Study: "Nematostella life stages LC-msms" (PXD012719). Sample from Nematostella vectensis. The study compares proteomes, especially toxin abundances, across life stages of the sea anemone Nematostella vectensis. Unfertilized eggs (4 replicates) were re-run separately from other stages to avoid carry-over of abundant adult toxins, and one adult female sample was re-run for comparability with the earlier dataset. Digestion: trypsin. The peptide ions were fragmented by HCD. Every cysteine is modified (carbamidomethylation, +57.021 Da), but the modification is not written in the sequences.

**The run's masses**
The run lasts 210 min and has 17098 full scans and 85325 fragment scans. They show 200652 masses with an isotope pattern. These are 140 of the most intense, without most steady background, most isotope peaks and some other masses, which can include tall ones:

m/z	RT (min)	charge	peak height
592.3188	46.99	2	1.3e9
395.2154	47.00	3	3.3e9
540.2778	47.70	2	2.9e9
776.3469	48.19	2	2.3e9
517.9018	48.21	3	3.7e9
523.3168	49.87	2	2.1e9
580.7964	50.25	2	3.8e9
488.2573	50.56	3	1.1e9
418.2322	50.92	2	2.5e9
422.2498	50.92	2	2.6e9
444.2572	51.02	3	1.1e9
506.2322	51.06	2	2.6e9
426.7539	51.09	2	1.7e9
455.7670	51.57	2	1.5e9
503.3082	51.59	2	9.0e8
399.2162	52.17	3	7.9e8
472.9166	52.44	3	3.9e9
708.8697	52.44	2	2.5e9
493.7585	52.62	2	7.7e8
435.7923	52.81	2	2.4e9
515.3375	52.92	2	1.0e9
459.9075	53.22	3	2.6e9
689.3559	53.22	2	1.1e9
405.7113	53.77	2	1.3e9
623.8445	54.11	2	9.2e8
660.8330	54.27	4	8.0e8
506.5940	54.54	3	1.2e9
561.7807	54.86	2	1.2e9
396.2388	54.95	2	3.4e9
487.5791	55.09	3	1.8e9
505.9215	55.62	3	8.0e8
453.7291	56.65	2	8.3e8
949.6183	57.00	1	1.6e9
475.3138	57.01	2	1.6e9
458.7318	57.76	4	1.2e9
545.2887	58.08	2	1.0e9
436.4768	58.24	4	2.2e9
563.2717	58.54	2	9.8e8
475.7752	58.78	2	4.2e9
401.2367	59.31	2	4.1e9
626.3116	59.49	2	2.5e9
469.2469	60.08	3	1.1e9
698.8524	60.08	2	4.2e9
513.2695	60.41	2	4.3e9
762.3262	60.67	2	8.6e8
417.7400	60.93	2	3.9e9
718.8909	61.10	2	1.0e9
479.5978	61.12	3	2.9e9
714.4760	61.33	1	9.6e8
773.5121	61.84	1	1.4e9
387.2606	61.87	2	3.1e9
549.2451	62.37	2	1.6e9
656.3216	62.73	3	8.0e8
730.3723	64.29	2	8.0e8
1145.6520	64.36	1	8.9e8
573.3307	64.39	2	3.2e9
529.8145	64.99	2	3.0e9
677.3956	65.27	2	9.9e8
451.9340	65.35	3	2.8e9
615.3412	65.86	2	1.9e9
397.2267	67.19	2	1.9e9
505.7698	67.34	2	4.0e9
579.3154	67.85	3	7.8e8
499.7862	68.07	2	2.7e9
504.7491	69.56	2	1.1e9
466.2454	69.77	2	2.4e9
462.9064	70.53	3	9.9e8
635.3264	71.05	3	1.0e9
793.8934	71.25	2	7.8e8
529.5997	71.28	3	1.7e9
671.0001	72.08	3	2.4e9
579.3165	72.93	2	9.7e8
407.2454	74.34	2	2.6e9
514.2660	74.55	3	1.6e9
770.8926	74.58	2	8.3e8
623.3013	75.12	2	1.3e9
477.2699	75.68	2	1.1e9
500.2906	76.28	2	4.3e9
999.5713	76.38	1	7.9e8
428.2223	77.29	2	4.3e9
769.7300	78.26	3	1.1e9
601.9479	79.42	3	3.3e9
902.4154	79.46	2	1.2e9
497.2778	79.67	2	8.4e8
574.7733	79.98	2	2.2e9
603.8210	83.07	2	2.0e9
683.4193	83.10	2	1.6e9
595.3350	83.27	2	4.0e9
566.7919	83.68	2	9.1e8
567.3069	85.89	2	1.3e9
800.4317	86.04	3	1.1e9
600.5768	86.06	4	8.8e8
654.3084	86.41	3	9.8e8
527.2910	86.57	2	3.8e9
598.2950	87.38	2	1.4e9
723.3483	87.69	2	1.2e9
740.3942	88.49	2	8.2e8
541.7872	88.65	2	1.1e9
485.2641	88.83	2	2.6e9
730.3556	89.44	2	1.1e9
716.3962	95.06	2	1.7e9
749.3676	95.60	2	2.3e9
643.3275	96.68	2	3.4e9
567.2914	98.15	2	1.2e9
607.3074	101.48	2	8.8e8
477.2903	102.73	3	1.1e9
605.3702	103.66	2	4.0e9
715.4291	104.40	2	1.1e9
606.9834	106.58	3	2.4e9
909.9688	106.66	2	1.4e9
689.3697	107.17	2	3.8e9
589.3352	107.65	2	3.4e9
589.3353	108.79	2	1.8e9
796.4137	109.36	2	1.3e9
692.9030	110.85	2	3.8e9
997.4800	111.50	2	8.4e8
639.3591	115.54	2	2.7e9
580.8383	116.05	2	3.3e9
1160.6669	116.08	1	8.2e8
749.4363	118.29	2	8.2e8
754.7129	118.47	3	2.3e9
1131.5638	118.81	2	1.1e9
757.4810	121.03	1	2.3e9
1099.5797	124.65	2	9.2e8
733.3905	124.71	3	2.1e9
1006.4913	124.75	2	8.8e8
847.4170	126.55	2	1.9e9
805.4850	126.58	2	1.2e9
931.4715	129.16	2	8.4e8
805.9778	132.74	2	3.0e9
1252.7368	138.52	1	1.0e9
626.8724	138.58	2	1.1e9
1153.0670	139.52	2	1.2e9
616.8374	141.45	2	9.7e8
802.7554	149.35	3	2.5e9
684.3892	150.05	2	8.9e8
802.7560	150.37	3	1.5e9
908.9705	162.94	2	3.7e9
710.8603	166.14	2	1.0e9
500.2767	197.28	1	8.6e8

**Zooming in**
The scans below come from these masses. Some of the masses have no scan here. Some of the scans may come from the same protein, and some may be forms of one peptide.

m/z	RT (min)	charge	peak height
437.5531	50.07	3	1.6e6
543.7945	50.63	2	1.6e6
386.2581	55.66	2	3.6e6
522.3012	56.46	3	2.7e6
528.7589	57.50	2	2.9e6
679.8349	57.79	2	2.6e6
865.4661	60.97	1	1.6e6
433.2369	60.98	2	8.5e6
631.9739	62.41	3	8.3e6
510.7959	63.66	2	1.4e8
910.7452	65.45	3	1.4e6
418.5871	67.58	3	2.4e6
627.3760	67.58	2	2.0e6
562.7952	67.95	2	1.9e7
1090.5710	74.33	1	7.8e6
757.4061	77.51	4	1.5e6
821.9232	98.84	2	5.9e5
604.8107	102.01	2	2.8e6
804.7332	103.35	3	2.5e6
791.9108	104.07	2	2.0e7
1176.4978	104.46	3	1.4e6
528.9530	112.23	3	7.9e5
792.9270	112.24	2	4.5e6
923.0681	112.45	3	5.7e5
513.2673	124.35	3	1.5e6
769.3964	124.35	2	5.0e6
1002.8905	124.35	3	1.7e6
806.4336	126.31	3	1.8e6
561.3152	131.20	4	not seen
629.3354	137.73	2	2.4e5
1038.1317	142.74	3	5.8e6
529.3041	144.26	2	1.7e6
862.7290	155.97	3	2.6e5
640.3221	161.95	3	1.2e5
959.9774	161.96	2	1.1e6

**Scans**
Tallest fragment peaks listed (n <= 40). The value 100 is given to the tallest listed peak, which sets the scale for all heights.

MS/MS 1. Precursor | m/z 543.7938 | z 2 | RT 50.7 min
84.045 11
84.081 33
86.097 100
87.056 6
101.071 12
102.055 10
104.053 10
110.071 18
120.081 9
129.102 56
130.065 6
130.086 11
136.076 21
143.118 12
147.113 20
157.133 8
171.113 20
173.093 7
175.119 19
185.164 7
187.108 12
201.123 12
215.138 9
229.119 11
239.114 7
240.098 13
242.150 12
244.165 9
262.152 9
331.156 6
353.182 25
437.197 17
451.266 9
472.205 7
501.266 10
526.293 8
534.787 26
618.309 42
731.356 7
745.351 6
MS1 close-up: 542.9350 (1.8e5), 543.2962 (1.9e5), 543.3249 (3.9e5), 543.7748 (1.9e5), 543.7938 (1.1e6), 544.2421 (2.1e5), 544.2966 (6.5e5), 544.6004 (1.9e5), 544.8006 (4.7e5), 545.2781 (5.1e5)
Shortlist:
1) QQLVPGTTDK - low
Fragment ions: 147.113: y1, 618.309: y6, 129.102: y1-H2O, 130.086: y1-NH3, 239.114: b2-H2O, 240.098: b2-NH3, 353.182: b3-NH3, 451.266: b4-H2O, 101.071: a1, 534.787: precursor-H2O++, 242.150: int QL, 472.205: int PGTTD, 84.045: imm. Q-NH3, 84.081: imm. K-NH3, 86.097: imm. L/I

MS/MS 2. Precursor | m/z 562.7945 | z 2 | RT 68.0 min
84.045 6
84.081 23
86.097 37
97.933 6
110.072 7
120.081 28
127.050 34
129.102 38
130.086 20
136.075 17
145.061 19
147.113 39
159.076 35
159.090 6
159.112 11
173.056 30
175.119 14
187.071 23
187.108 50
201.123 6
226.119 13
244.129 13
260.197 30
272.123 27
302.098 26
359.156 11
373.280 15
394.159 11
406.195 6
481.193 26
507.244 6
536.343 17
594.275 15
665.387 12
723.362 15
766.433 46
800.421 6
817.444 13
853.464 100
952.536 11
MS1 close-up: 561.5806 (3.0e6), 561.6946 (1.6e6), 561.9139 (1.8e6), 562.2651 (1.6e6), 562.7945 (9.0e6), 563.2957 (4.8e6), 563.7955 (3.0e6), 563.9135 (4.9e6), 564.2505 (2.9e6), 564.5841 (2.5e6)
Shortlist:
1) GDVSTEYIIK - medium
Fragment ions: 147.113: y1, 260.197: y2, 373.280: y3, 536.343: y4, 665.387: y5, 766.433: y6, 853.464: y7, 952.536: y8, 173.056: b2, 272.123: b3, 359.156: b4, 129.102: y1-H2O, 130.086: y1-NH3, 145.061: a2, 244.129: a3, 159.112: int VS-CO, 187.108: int VS, 394.159: int TEY, 406.195: int EYI, 481.193: int STEY, 507.244: int TEYI, 84.045: imm. E-H2O, 84.081: imm. K-NH3, 86.097: imm. L/I, 136.075: imm. Y

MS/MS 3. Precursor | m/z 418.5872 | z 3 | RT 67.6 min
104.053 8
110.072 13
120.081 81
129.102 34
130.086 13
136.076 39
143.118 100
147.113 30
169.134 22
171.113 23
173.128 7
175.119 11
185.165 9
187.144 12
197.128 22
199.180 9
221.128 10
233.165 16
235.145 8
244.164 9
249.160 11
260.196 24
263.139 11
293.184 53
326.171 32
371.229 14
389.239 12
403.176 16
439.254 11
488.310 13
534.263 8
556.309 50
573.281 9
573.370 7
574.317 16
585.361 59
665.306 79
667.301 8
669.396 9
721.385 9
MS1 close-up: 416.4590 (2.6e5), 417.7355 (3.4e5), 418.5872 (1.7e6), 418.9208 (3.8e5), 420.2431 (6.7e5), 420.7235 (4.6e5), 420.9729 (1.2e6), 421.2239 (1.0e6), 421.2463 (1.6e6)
Shortlist:
1) KAEVAGLPVELK - high
Fragment ions: 147.113: y1, 260.196: y2, 389.239: y3, 488.310: y4, 585.361: y5, 293.184: y5++, 556.309: b6, 669.396: b7, 129.102: y1-H2O, 130.086: y1-NH3, 371.229: y3-H2O, 326.171: int PVE, 439.254: int LPVE

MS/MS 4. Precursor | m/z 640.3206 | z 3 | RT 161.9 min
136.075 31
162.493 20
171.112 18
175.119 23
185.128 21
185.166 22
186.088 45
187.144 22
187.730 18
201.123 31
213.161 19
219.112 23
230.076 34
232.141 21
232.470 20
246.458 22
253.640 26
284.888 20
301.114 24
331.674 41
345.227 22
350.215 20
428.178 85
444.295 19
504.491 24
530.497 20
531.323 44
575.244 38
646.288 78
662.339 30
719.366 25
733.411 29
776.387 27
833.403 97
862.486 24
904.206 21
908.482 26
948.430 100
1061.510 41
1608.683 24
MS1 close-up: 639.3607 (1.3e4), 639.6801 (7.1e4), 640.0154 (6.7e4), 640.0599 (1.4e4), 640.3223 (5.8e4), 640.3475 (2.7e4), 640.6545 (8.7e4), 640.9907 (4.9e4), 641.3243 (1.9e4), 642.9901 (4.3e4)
Shortlist:
1) [Acetyl]-AGQEFALVLDGGGPWGFR - high
Fragment ions: 175.119: y1, 662.339: y5, 331.674: y5++, 719.366: y6, 776.387: y7, 833.403: y8, 948.430: y9, 1061.510: y10, 428.178: b4, 575.244: b5, 646.288: b6, 185.128: int AL, 185.166: int LV-CO, 186.088: int GQ, 213.161: int LV, 219.112: int FA, 230.076: int DGG

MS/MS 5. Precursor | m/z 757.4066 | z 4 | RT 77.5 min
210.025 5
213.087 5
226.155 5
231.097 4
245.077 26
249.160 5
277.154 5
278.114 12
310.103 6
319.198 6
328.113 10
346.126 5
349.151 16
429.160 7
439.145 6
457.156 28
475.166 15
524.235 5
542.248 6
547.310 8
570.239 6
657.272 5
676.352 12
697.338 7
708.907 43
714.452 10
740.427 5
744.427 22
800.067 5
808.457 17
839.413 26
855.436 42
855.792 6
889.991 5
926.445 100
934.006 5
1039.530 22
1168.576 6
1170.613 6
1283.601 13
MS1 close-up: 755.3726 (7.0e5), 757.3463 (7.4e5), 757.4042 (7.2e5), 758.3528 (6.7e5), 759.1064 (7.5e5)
Shortlist:
1) YNAIPKPFGATSYQAPARPPAVQAAPSVR with an M+1 precursor - low
Fragment ions: 708.907: y14++, 744.427: y15++, 808.457: y16++, 889.991: y17++, 278.114: b2, 349.151: b3, 697.338: b13-NH3++

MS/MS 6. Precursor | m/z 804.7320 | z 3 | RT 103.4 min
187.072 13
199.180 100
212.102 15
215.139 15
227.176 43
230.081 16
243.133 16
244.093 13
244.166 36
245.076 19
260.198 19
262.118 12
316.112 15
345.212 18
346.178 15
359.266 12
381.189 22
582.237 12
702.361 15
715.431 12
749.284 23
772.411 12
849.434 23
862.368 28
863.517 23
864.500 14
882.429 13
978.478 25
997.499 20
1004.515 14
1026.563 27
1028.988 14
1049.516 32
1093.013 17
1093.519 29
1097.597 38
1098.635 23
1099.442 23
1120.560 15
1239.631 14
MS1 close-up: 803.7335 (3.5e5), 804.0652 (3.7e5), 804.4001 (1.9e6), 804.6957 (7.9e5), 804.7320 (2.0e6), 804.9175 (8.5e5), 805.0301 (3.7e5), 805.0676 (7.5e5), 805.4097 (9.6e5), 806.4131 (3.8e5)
Shortlist:
1) LLEGSQFYAYGGKPFCVLHGAP with an M+1 precursor - low
Fragment ions: 381.189: y4, 997.499: y9, 1239.631: y12, 1093.013: y20++, 227.176: b2, 199.180: a2, 1093.519: y20++ isotope

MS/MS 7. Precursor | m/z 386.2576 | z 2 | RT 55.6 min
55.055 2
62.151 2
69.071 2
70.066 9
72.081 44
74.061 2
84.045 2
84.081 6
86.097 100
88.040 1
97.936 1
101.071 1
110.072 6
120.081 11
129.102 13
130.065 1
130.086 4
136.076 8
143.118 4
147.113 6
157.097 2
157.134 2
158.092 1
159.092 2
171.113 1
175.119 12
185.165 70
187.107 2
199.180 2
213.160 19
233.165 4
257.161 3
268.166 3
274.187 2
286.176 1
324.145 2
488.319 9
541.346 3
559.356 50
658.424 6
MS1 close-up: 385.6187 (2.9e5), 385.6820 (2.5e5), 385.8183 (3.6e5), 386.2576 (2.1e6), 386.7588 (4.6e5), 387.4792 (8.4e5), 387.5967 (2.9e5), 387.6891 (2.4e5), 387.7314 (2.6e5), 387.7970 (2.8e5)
Shortlist:
1) LVATLVR - fairly high
Fragment ions: 175.119: y1, 274.187: y2, 488.319: y4, 559.356: y5, 658.424: y6, 213.160: b2, 158.092: y1-NH3, 257.161: y2-NH3, 541.346: y5-H2O, 185.165: a2, 143.118: int VA-CO, 171.113: int VA, 268.166: int ATL-H2O, 286.176: int ATL, 72.081: imm. V, 74.061: imm. T, 86.097: imm. L/I

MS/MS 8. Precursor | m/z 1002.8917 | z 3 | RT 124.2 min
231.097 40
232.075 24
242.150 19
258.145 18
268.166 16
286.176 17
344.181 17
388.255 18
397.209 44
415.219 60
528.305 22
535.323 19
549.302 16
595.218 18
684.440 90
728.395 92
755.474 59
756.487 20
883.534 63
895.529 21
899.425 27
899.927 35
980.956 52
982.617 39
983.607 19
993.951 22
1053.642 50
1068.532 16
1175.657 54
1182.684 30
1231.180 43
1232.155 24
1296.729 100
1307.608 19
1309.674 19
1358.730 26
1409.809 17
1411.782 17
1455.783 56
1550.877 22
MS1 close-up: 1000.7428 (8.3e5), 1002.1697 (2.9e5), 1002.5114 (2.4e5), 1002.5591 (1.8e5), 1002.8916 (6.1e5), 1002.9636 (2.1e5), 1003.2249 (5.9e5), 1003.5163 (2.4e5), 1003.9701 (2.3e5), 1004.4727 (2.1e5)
Shortlist:
1) AITEIQPLNLLKDTPPVEQQELFIQK with an M+1 precursor - fairly high
Fragment ions: 388.255: y3, 535.323: y4, 268.166: y4++, 1358.730: y11, 1455.783: y12, 728.395: y12++, 1175.657: y20++, 286.176: b3, 415.219: b4, 528.305: b5, 1550.877: b14, 258.145: y2-NH3, 1231.180: y21-NH3++, 397.209: b4-H2O, 344.181: int ITE

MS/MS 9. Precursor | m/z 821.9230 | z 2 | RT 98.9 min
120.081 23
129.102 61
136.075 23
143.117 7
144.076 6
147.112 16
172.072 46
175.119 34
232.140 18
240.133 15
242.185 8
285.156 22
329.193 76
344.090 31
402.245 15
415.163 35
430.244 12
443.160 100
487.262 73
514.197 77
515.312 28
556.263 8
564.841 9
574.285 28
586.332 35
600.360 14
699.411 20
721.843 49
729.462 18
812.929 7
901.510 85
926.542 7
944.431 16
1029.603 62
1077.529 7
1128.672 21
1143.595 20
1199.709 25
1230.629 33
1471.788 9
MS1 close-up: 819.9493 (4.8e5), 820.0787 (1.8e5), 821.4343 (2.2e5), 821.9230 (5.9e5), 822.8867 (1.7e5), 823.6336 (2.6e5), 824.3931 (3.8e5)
Shortlist:
1) [Carbamyl]-QLQSGCNLLVGTPGR - fairly high
Fragment ions: 175.119: y1, 232.140: y2, 329.193: y3, 430.244: y4, 487.262: y5, 586.332: y6, 699.411: y7, 926.542: y9, 1143.595: y11, 1230.629: y12, 172.072: b1, 285.156: b2, 944.431: b8, 144.076: a1

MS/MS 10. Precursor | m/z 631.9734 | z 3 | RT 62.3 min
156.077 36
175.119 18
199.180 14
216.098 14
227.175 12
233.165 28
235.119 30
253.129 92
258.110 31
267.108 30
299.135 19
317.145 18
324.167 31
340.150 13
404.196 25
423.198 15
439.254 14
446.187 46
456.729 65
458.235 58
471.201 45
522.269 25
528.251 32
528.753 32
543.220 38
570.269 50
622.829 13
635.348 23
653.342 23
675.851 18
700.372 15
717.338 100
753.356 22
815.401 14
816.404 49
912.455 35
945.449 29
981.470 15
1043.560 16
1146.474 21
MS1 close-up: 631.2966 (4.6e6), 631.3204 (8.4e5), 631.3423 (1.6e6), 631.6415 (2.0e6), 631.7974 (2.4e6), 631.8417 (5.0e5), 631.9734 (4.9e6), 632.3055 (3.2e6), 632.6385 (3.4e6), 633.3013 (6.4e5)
Shortlist:
1) HEFEPLLDPDNKPGER with an M+1 precursor - fairly high
Fragment ions: 175.119: y1, 458.235: y4, 700.372: y6, 815.401: y7, 912.455: y8, 456.729: y8++, 675.851: y12++, 267.108: b2, 543.220: b4, 753.356: b6, 981.470: b8, 439.254: int PLLD, 816.404: y7 isotope

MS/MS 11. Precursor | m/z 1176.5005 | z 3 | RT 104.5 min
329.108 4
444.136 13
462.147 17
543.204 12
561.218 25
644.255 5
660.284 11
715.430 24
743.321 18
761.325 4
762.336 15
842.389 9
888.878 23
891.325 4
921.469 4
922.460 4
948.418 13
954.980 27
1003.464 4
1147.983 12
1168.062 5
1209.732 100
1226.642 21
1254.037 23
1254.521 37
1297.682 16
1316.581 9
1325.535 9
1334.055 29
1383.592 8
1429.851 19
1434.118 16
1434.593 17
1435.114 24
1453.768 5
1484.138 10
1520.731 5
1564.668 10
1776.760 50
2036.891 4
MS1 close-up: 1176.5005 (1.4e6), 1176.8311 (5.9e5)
Shortlist:
1) DSSGDVVTVCPDSATCVPDTFSGSHWGCCPLR with an M+1 precursor - fairly high
Fragment ions: 762.336: y6, 948.418: y7, 1316.581: y11, 1564.668: y13, 1776.760: y15, 888.878: y15++, 1147.983: y20++, 1254.037: y22++, 1334.055: y23++, 1383.592: y24++, 1434.118: y25++, 462.147: b5, 561.218: b6, 660.284: b7, 761.325: b8, 1325.535: y23-NH3++, 329.108: b4-H2O, 444.136: b5-H2O, 543.204: b6-H2O, 743.321: b8-H2O, 842.389: b9-H2O

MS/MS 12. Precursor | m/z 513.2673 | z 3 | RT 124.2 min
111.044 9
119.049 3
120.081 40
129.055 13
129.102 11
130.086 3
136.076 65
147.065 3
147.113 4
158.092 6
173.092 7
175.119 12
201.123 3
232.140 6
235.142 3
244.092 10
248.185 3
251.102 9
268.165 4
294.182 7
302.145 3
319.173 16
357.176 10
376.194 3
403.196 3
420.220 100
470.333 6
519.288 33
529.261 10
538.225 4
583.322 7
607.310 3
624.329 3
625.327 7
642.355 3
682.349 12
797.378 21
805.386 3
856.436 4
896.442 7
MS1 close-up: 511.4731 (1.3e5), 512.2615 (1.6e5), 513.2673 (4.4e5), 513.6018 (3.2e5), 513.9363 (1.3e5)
Shortlist:
1) ATLNELVDYVTSGR - high
Fragment ions: 175.119: y1, 232.140: y2, 319.173: y3, 420.220: y4, 519.288: y5, 682.349: y6, 797.378: y7, 896.442: y8, 173.092: b2, 529.261: b5, 856.436: b8, 158.092: y1-NH3, 302.145: y3-NH3, 403.196: y4-NH3, 268.165: b3-H2O, 624.329: b6-H2O, 625.327: b6-NH3, 201.123: int VT, 244.092: int NE, 357.176: int LNE, 136.076: imm. Y

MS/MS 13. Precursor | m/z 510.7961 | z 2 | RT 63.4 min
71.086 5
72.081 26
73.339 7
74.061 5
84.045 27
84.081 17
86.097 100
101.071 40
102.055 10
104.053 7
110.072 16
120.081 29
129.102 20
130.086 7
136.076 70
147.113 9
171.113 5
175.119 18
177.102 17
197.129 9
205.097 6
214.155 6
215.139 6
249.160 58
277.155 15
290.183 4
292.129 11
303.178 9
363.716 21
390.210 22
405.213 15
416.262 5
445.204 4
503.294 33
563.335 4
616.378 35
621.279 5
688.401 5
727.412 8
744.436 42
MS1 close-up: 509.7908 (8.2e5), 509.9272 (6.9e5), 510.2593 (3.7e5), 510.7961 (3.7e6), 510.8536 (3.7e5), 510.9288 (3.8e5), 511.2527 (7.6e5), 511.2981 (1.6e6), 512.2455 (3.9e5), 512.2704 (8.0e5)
Shortlist:
1) QIYLEARK - very low
2) QIYIEARK - very low
These differ only by I and L, which have the same mass.
Fragment ions for the leading candidate: 147.113: y1, 503.294: y4, 616.378: y5, 405.213: b3, 129.102: y1-H2O, 130.086: y1-NH3, 101.071: a1, 214.155: a2, 249.160: int IY-CO, 277.155: int IY, 84.045: imm. E-H2O, 84.081: imm. K-NH3, 86.097: imm. L/I, 102.055: imm. E, 136.076: imm. Y

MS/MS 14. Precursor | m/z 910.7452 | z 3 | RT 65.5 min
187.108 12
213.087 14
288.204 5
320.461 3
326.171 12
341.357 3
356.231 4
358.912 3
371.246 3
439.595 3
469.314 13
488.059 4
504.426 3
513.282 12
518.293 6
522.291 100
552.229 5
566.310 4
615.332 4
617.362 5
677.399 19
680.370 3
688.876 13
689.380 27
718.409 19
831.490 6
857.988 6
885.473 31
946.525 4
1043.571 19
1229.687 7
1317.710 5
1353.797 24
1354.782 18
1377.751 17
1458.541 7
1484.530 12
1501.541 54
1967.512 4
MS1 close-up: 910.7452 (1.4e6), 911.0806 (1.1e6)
Shortlist: not identified

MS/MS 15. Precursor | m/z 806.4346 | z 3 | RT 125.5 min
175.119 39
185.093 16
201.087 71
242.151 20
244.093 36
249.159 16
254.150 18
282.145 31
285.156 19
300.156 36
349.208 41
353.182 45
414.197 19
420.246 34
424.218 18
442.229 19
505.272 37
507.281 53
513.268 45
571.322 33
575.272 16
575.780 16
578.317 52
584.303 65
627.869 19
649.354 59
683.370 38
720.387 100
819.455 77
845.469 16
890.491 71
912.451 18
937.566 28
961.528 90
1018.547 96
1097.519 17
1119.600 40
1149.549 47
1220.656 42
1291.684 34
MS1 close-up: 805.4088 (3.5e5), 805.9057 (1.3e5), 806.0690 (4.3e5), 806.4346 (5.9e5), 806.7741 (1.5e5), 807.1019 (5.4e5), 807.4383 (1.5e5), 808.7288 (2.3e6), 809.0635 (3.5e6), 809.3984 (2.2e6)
Shortlist: unassigned

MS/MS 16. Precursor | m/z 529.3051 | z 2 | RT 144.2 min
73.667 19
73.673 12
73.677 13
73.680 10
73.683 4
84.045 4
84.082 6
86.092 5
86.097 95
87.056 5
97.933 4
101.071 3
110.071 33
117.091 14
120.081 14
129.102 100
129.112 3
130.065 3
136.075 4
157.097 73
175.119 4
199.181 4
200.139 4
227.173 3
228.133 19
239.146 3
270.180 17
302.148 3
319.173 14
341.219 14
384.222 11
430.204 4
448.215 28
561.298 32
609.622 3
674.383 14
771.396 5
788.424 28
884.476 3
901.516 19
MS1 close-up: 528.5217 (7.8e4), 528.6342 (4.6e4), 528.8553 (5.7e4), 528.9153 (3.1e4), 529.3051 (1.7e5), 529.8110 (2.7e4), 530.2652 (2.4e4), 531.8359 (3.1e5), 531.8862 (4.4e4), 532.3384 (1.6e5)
Shortlist:
1) GVIAAKDIDR - very low
Fragment ions: 175.119: y1, 788.424: y7, 901.516: y8, 157.097: b2, 270.180: b3, 341.219: b4, 771.396: y7-NH3, 884.476: y8-NH3, 129.102: a2, 200.139: int AK, 84.082: imm. K-NH3, 86.097: imm. L/I, 129.112: imm. R

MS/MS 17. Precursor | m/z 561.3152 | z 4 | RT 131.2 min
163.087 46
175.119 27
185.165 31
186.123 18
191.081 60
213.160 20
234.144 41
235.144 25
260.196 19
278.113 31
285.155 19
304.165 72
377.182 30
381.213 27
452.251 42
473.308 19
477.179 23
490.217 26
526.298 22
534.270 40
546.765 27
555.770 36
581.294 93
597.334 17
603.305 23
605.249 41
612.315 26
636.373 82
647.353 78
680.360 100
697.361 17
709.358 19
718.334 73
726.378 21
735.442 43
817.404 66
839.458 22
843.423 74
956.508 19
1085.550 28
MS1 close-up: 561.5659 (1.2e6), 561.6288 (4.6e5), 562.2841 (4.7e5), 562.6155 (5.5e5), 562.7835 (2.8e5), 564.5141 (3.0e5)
Shortlist:
1) ISKDHWNQTIVALVYNVLK with an M+1 precursor - fairly high
Fragment ions: 260.196: y2, 473.308: y4, 636.373: y5, 735.442: y6, 555.770: b9++, 612.315: b10++, 697.361: b12++, 546.765: b9-H2O++, 603.305: b10-H2O++, 377.182: int VYN

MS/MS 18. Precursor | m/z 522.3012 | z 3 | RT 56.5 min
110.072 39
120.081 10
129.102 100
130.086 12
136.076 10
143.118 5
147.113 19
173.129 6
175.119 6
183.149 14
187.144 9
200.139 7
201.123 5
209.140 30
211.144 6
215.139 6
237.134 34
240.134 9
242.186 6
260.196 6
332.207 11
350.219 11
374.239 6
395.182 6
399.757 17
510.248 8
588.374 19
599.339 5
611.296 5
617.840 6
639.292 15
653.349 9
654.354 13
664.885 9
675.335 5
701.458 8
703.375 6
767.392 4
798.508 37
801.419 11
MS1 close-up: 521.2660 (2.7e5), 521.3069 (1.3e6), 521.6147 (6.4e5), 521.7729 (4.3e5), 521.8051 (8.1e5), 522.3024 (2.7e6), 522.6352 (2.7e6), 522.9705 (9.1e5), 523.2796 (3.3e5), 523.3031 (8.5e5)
Shortlist:
1) HVICEKPITLNLK - high
Fragment ions: 147.113: y1, 260.196: y2, 374.239: y3, 588.374: y5, 701.458: y6, 798.508: y7, 399.757: y7++, 664.885: y11++, 237.134: b2, 350.219: b3, 510.248: b4, 639.292: b5, 767.392: b6, 653.349: b11++, 129.102: y1-H2O, 130.086: y1-NH3, 242.186: y2-H2O, 599.339: y10-H2O++, 332.207: b3-H2O, 209.140: a2, 611.296: a5, 183.149: int PI-CO, 187.144: int IT-CO, 211.144: int PI, 215.139: int IT, 110.072: imm. H

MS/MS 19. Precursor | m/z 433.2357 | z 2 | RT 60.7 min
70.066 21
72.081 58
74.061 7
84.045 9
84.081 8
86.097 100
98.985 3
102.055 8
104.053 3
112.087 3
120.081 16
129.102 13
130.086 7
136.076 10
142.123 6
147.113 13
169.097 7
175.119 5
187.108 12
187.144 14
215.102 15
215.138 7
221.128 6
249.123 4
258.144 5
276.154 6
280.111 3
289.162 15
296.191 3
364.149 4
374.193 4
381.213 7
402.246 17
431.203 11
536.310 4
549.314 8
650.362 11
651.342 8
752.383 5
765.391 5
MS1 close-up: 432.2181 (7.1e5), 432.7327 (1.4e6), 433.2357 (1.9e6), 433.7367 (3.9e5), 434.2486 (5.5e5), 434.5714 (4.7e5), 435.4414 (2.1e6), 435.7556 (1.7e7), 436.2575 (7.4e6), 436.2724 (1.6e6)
Shortlist:
1) LTDFIEK - high
Fragment ions: 147.113: y1, 276.154: y2, 536.310: y4, 651.342: y5, 752.383: y6, 215.138: b2, 129.102: y1-H2O, 130.086: y1-NH3, 258.144: y2-H2O, 187.144: a2, 364.149: int TDF, 74.061: imm. T, 84.045: imm. E-H2O, 84.081: imm. K-NH3, 86.097: imm. L/I, 102.055: imm. E, 120.081: imm. F

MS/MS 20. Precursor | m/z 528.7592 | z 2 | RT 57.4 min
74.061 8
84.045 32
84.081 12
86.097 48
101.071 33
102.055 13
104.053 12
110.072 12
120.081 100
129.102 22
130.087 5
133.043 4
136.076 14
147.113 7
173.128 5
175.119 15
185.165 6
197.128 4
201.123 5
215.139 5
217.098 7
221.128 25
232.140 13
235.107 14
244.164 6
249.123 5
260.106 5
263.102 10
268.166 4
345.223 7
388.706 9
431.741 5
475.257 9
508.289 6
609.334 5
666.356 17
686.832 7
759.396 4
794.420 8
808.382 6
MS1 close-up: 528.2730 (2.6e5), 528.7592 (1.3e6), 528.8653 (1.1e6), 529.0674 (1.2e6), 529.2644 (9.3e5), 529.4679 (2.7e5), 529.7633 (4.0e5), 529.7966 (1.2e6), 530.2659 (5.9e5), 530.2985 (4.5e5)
Shortlist:
1) FDQGTYIGR - high
Fragment ions: 175.119: y1, 232.140: y2, 345.223: y3, 508.289: y4, 609.334: y5, 666.356: y6, 794.420: y7, 263.102: b2, 388.706: y7-H2O++, 235.107: a2, 74.061: imm. T, 84.045: imm. Q-NH3, 86.097: imm. L/I, 101.071: imm. Q, 120.081: imm. F, 136.076: imm. Y

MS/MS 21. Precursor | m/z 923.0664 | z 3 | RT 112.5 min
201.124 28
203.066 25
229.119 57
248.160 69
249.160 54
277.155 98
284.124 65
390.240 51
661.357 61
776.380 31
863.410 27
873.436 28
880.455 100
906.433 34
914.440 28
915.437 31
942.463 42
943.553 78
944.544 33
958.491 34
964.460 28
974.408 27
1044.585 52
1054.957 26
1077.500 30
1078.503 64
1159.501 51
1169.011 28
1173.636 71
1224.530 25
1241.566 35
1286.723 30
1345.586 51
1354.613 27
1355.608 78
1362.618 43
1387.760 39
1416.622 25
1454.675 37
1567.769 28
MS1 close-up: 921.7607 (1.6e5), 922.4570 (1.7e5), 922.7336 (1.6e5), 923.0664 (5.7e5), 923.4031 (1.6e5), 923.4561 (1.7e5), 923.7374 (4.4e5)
Shortlist:
1) DSVEDLCDVYHAPWDTSDGGALDTK with an M+1 precursor - fairly high
Fragment ions: 248.160: y2, 661.357: y7, 776.380: y8, 863.410: y9, 964.460: y10, 1362.618: y13, 203.066: b2, 1345.586: y13-NH3, 1416.622: y14-NH3, 1159.501: y21-H2O++, 1224.530: y22-NH3++, 284.124: b3-H2O

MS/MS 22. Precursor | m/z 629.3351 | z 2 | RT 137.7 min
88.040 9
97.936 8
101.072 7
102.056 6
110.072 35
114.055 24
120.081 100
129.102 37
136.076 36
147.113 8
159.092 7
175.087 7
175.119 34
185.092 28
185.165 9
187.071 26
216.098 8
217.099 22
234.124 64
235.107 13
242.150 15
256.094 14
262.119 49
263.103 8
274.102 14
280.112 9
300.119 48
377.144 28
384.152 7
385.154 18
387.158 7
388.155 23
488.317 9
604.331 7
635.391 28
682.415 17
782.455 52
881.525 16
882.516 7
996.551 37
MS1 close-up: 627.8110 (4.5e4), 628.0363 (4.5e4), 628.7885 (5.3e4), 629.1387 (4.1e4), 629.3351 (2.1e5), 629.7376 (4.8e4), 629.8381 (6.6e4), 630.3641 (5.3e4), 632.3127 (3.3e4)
Shortlist:
1) NFDVFFSLIR - high
Fragment ions: 175.119: y1, 488.317: y4, 635.391: y5, 782.455: y6, 881.525: y7, 996.551: y8, 262.119: b2, 377.144: b3, 234.124: a2, 217.099: int FS-H2O, 235.107: int FS, 263.103: int FD, 88.040: imm. D, 120.081: imm. F

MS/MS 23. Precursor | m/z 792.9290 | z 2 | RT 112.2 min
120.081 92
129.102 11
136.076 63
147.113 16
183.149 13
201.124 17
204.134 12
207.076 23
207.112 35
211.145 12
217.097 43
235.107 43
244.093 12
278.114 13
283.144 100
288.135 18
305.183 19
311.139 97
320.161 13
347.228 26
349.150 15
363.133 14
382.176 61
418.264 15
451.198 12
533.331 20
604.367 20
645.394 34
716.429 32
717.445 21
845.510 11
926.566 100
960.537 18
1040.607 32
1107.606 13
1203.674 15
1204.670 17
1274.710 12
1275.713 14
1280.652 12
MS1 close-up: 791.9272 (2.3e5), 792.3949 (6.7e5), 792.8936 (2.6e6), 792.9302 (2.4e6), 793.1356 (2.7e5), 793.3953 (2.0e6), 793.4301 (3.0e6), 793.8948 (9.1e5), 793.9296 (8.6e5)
Shortlist:
1) FYAYNPLAGGILTGK - fairly high
Fragment ions: 147.113: y1, 204.134: y2, 305.183: y3, 418.264: y4, 645.394: y7, 716.429: y8, 926.566: y10, 1040.607: y11, 1203.674: y12, 1274.710: y13, 311.139: b2, 382.176: b3, 129.102: y1-H2O, 283.144: a2, 183.149: int PL-CO, 207.112: int YA-CO, 211.145: int PL, 235.107: int YA, 278.114: int YN, 349.150: int AYN, 120.081: imm. F, 136.076: imm. Y, 1204.670: y12 isotope, 1275.713: y13 isotope

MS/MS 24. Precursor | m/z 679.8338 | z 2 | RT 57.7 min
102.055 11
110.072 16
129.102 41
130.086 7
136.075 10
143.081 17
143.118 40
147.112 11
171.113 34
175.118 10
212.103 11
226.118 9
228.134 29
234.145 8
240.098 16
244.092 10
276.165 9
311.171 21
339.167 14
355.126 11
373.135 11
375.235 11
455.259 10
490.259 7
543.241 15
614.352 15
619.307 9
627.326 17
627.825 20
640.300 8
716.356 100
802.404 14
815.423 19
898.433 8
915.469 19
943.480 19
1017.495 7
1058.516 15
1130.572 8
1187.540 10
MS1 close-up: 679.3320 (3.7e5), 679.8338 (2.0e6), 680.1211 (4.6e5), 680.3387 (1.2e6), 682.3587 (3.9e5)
Shortlist:
1) AVEDGAVPEDSIR with an M+1 precursor - high
Fragment ions: 175.118: y1, 375.235: y3, 490.259: y4, 619.307: y5, 716.356: y6, 815.423: y7, 943.480: y9, 1058.516: y10, 1187.540: y11, 171.113: b2, 543.241: b6, 143.118: a2, 228.134: int GAV, 244.092: int DGA, 373.135: int EDGA, 102.055: imm. E

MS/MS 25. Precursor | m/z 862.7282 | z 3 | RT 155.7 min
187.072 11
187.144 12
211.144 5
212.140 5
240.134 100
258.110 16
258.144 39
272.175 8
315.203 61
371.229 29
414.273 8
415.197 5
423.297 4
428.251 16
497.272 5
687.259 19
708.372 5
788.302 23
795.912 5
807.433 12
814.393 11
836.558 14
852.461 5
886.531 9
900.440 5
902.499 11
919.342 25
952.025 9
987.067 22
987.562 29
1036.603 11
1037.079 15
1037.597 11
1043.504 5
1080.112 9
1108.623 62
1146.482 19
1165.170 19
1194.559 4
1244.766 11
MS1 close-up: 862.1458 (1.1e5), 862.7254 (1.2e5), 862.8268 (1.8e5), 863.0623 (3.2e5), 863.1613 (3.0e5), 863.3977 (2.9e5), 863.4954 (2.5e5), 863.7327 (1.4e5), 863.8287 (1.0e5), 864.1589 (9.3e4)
Shortlist:
1) LWDPPVVEEEFVNLMTGCCYK - fairly high
Fragment ions: 687.259: y5, 788.302: y6, 919.342: y7, 1146.482: y9, 415.197: b3, 708.372: b6, 807.433: b7, 1194.559: b10, 272.175: a2

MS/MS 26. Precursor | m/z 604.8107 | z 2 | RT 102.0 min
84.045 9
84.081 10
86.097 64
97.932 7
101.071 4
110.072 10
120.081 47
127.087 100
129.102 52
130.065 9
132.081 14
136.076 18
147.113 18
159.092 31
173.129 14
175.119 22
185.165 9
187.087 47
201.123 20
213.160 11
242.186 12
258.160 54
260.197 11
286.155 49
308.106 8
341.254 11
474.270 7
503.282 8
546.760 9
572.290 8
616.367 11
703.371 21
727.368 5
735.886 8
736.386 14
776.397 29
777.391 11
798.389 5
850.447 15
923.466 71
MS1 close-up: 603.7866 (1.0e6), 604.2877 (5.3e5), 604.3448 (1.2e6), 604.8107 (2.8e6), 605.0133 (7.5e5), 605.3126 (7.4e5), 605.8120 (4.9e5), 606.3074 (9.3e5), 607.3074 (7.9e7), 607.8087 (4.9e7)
Shortlist:
1) VWFCINEIK - high
Fragment ions: 147.113: y1, 260.197: y2, 503.282: y4, 616.367: y5, 776.397: y6, 923.466: y7, 286.155: b2, 129.102: y1-H2O, 242.186: y2-H2O, 546.760: y8-NH3++, 258.160: a2, 308.106: int FC, 84.045: imm. E-H2O, 84.081: imm. K-NH3, 86.097: imm. L/I, 120.081: imm. F, 159.092: imm. W

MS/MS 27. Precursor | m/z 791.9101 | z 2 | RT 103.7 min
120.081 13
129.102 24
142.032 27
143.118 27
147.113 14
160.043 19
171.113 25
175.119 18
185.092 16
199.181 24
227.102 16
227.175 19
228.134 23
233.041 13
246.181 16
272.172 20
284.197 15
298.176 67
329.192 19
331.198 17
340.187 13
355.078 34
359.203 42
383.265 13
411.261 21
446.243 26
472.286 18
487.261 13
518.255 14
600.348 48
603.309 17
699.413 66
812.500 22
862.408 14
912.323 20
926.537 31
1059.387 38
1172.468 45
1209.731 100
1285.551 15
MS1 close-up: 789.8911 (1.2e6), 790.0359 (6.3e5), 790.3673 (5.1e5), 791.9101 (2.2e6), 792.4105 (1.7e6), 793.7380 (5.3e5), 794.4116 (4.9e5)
Relative to scan 9, this peptide measures about 60.03 Da lighter. Recurring here: scan 9's y1, y3, y5, y7 and y9.
Shortlist:
1) [Gln->pyro-Glu]-QLQSGCNLLVGTPGR - fairly high
Fragment ions: 175.119: y1, 329.192: y3, 487.261: y5, 699.413: y7, 812.500: y8, 926.537: y9

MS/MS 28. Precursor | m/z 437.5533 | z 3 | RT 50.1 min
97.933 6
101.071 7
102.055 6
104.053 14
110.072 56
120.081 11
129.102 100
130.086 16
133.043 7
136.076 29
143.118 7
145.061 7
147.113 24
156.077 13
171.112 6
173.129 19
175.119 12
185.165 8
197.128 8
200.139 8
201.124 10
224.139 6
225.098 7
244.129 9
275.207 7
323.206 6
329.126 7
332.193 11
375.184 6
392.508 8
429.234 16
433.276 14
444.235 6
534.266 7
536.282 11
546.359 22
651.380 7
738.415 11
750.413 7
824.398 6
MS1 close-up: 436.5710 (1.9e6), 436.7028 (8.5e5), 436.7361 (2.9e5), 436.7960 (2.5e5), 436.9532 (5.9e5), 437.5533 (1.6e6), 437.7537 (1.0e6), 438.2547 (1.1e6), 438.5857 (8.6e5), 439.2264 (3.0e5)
Shortlist:
1) SGVDKTVCVSMK - fairly high
Fragment ions: 147.113: y1, 824.398: y7, 534.266: y9++, 145.061: b2, 244.129: b3, 129.102: y1-H2O, 130.086: y1-NH3, 104.053: imm. M, 133.043: imm. C(cam)

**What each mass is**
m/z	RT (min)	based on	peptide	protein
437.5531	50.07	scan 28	SGVDKTVCVSMK	Trans-1,2-dihydrobenzene-1,2-diol dehydrogenase (A7SPL2)
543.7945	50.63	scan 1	QQLVPGTTDK (uncertain)	Sidoreflexin (A7RZJ3), if the peptide is right
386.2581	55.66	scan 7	LVATLVR	Granulins domain-containing protein (A7SM19)
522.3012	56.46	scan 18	HVICEKPITLNLK	Trans-1,2-dihydrobenzene-1,2-diol dehydrogenase (A7SPL2)
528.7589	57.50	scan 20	FDQGTYIGR	Sidoreflexin (A7RZJ3)
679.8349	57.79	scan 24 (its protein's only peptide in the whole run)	AVEDGAVPEDSIR with an M+1 precursor	Interferon-related developmental regulator 2 (A7RG11) (rests on one peptide)
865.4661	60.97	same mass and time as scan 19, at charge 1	LTDFIEK	RNA helicase (A7RNU5)
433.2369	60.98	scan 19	LTDFIEK	RNA helicase (A7RNU5)
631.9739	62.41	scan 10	HEFEPLLDPDNKPGER with an M+1 precursor	-
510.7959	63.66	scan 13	QIYLEARK (only a guess)	RNA helicase (A7RNU5), if the peptide is right
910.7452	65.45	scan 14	not assigned	-
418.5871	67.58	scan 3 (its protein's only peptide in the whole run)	KAEVAGLPVELK	RRM domain-containing protein (A7S2H6) (rests on one peptide)
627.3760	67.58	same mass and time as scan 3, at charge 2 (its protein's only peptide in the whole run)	KAEVAGLPVELK	RRM domain-containing protein (A7S2H6) (rests on one peptide)
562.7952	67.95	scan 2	GDVSTEYIIK (uncertain)	-
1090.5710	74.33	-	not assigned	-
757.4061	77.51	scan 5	YNAIPKPFGATSYQAPARPPAVQAAPSVR with an M+1 precursor (uncertain)	ldb3, if the peptide is right
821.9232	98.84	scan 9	[Carbamyl]-QLQSGCNLLVGTPGR	RNA helicase (A7RNU5)
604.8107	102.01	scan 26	VWFCINEIK	EGF-like domain-containing protein (A7RT96)
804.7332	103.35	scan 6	LLEGSQFYAYGGKPFCVLHGAP with an M+1 precursor (uncertain)	ldb3, if the peptide is right
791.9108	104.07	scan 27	[Gln->pyro-Glu]-QLQSGCNLLVGTPGR	RNA helicase (A7RNU5)
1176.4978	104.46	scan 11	DSSGDVVTVCPDSATCVPDTFSGSHWGCCPLR with an M+1 precursor	Granulins domain-containing protein (A7SM19)
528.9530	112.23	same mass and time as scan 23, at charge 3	FYAYNPLAGGILTGK	NADP-dependent oxidoreductase domain-containing protein (A7S4K0)
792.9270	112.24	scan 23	FYAYNPLAGGILTGK	NADP-dependent oxidoreductase domain-containing protein (A7S4K0)
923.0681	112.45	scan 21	DSVEDLCDVYHAPWDTSDGGALDTK with an M+1 precursor	Granulins domain-containing protein (A7SM19)
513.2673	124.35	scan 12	ATLNELVDYVTSGR	Serine/threonine protein phosphatase 2A regulatory subunit (A7RJB0)
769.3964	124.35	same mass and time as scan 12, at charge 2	ATLNELVDYVTSGR	Serine/threonine protein phosphatase 2A regulatory subunit (A7RJB0)
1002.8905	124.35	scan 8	AITEIQPLNLLKDTPPVEQQELFIQK with an M+1 precursor	Serine/threonine protein phosphatase 2A regulatory subunit (A7RJB0)
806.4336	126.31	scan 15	not assigned	-
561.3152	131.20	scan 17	ISKDHWNQTIVALVYNVLK with an M+1 precursor	Serine/threonine protein phosphatase 2A regulatory subunit (A7RJB0)
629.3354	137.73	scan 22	NFDVFFSLIR	Condensin complex subunit 1 (A7SNA1)
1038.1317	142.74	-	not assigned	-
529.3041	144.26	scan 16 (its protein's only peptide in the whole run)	GVIAAKDIDR (only a guess)	PDZ domain-containing protein (A7RWE0), if the peptide is right (rests on one peptide)
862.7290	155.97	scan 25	LWDPPVVEEEFVNLMTGCCYK	Condensin complex subunit 1 (A7SNA1)
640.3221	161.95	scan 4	[Acetyl]-AGQEFALVLDGGGPWGFR	ldb3
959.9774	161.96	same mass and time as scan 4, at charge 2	[Acetyl]-AGQEFALVLDGGGPWGFR	ldb3

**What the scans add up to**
- Scans 7, 11 and 21: 3 peptides of Granulins domain-containing protein (NEMVEDRAFT_v1g214367, A7SM19). These scans cover residues 253-277, 515-521 and 618-649 of its 686 residues.
- Scans 8, 12 and 17: 3 peptides of Serine/threonine protein phosphatase 2A regulatory subunit (NEMVEDRAFT_v1g159439, A7RJB0). These scans cover residues 53-78, 103-116 and 422-440 of its 526 residues.
- Scans 9, 19 and 27: 2 peptides of RNA helicase (NEMVEDRAFT_v1g88129, A7RNU5). These scans cover residues 75-96 of its 285 residues. Scan 13 may belong here too.
- Scans 18 and 28: 2 peptides of Trans-1,2-dihydrobenzene-1,2-diol dehydrogenase (NEMVEDRAFT_v1g172894, A7SPL2). These scans cover residues 94-106 and 213-224 of its 340 residues.
- Scans 22 and 25: 2 peptides of Condensin complex subunit 1 (NEMVEDRAFT_v1g10271, A7SNA1). These scans cover residues 55-64 and 181-201 of its 1367 residues.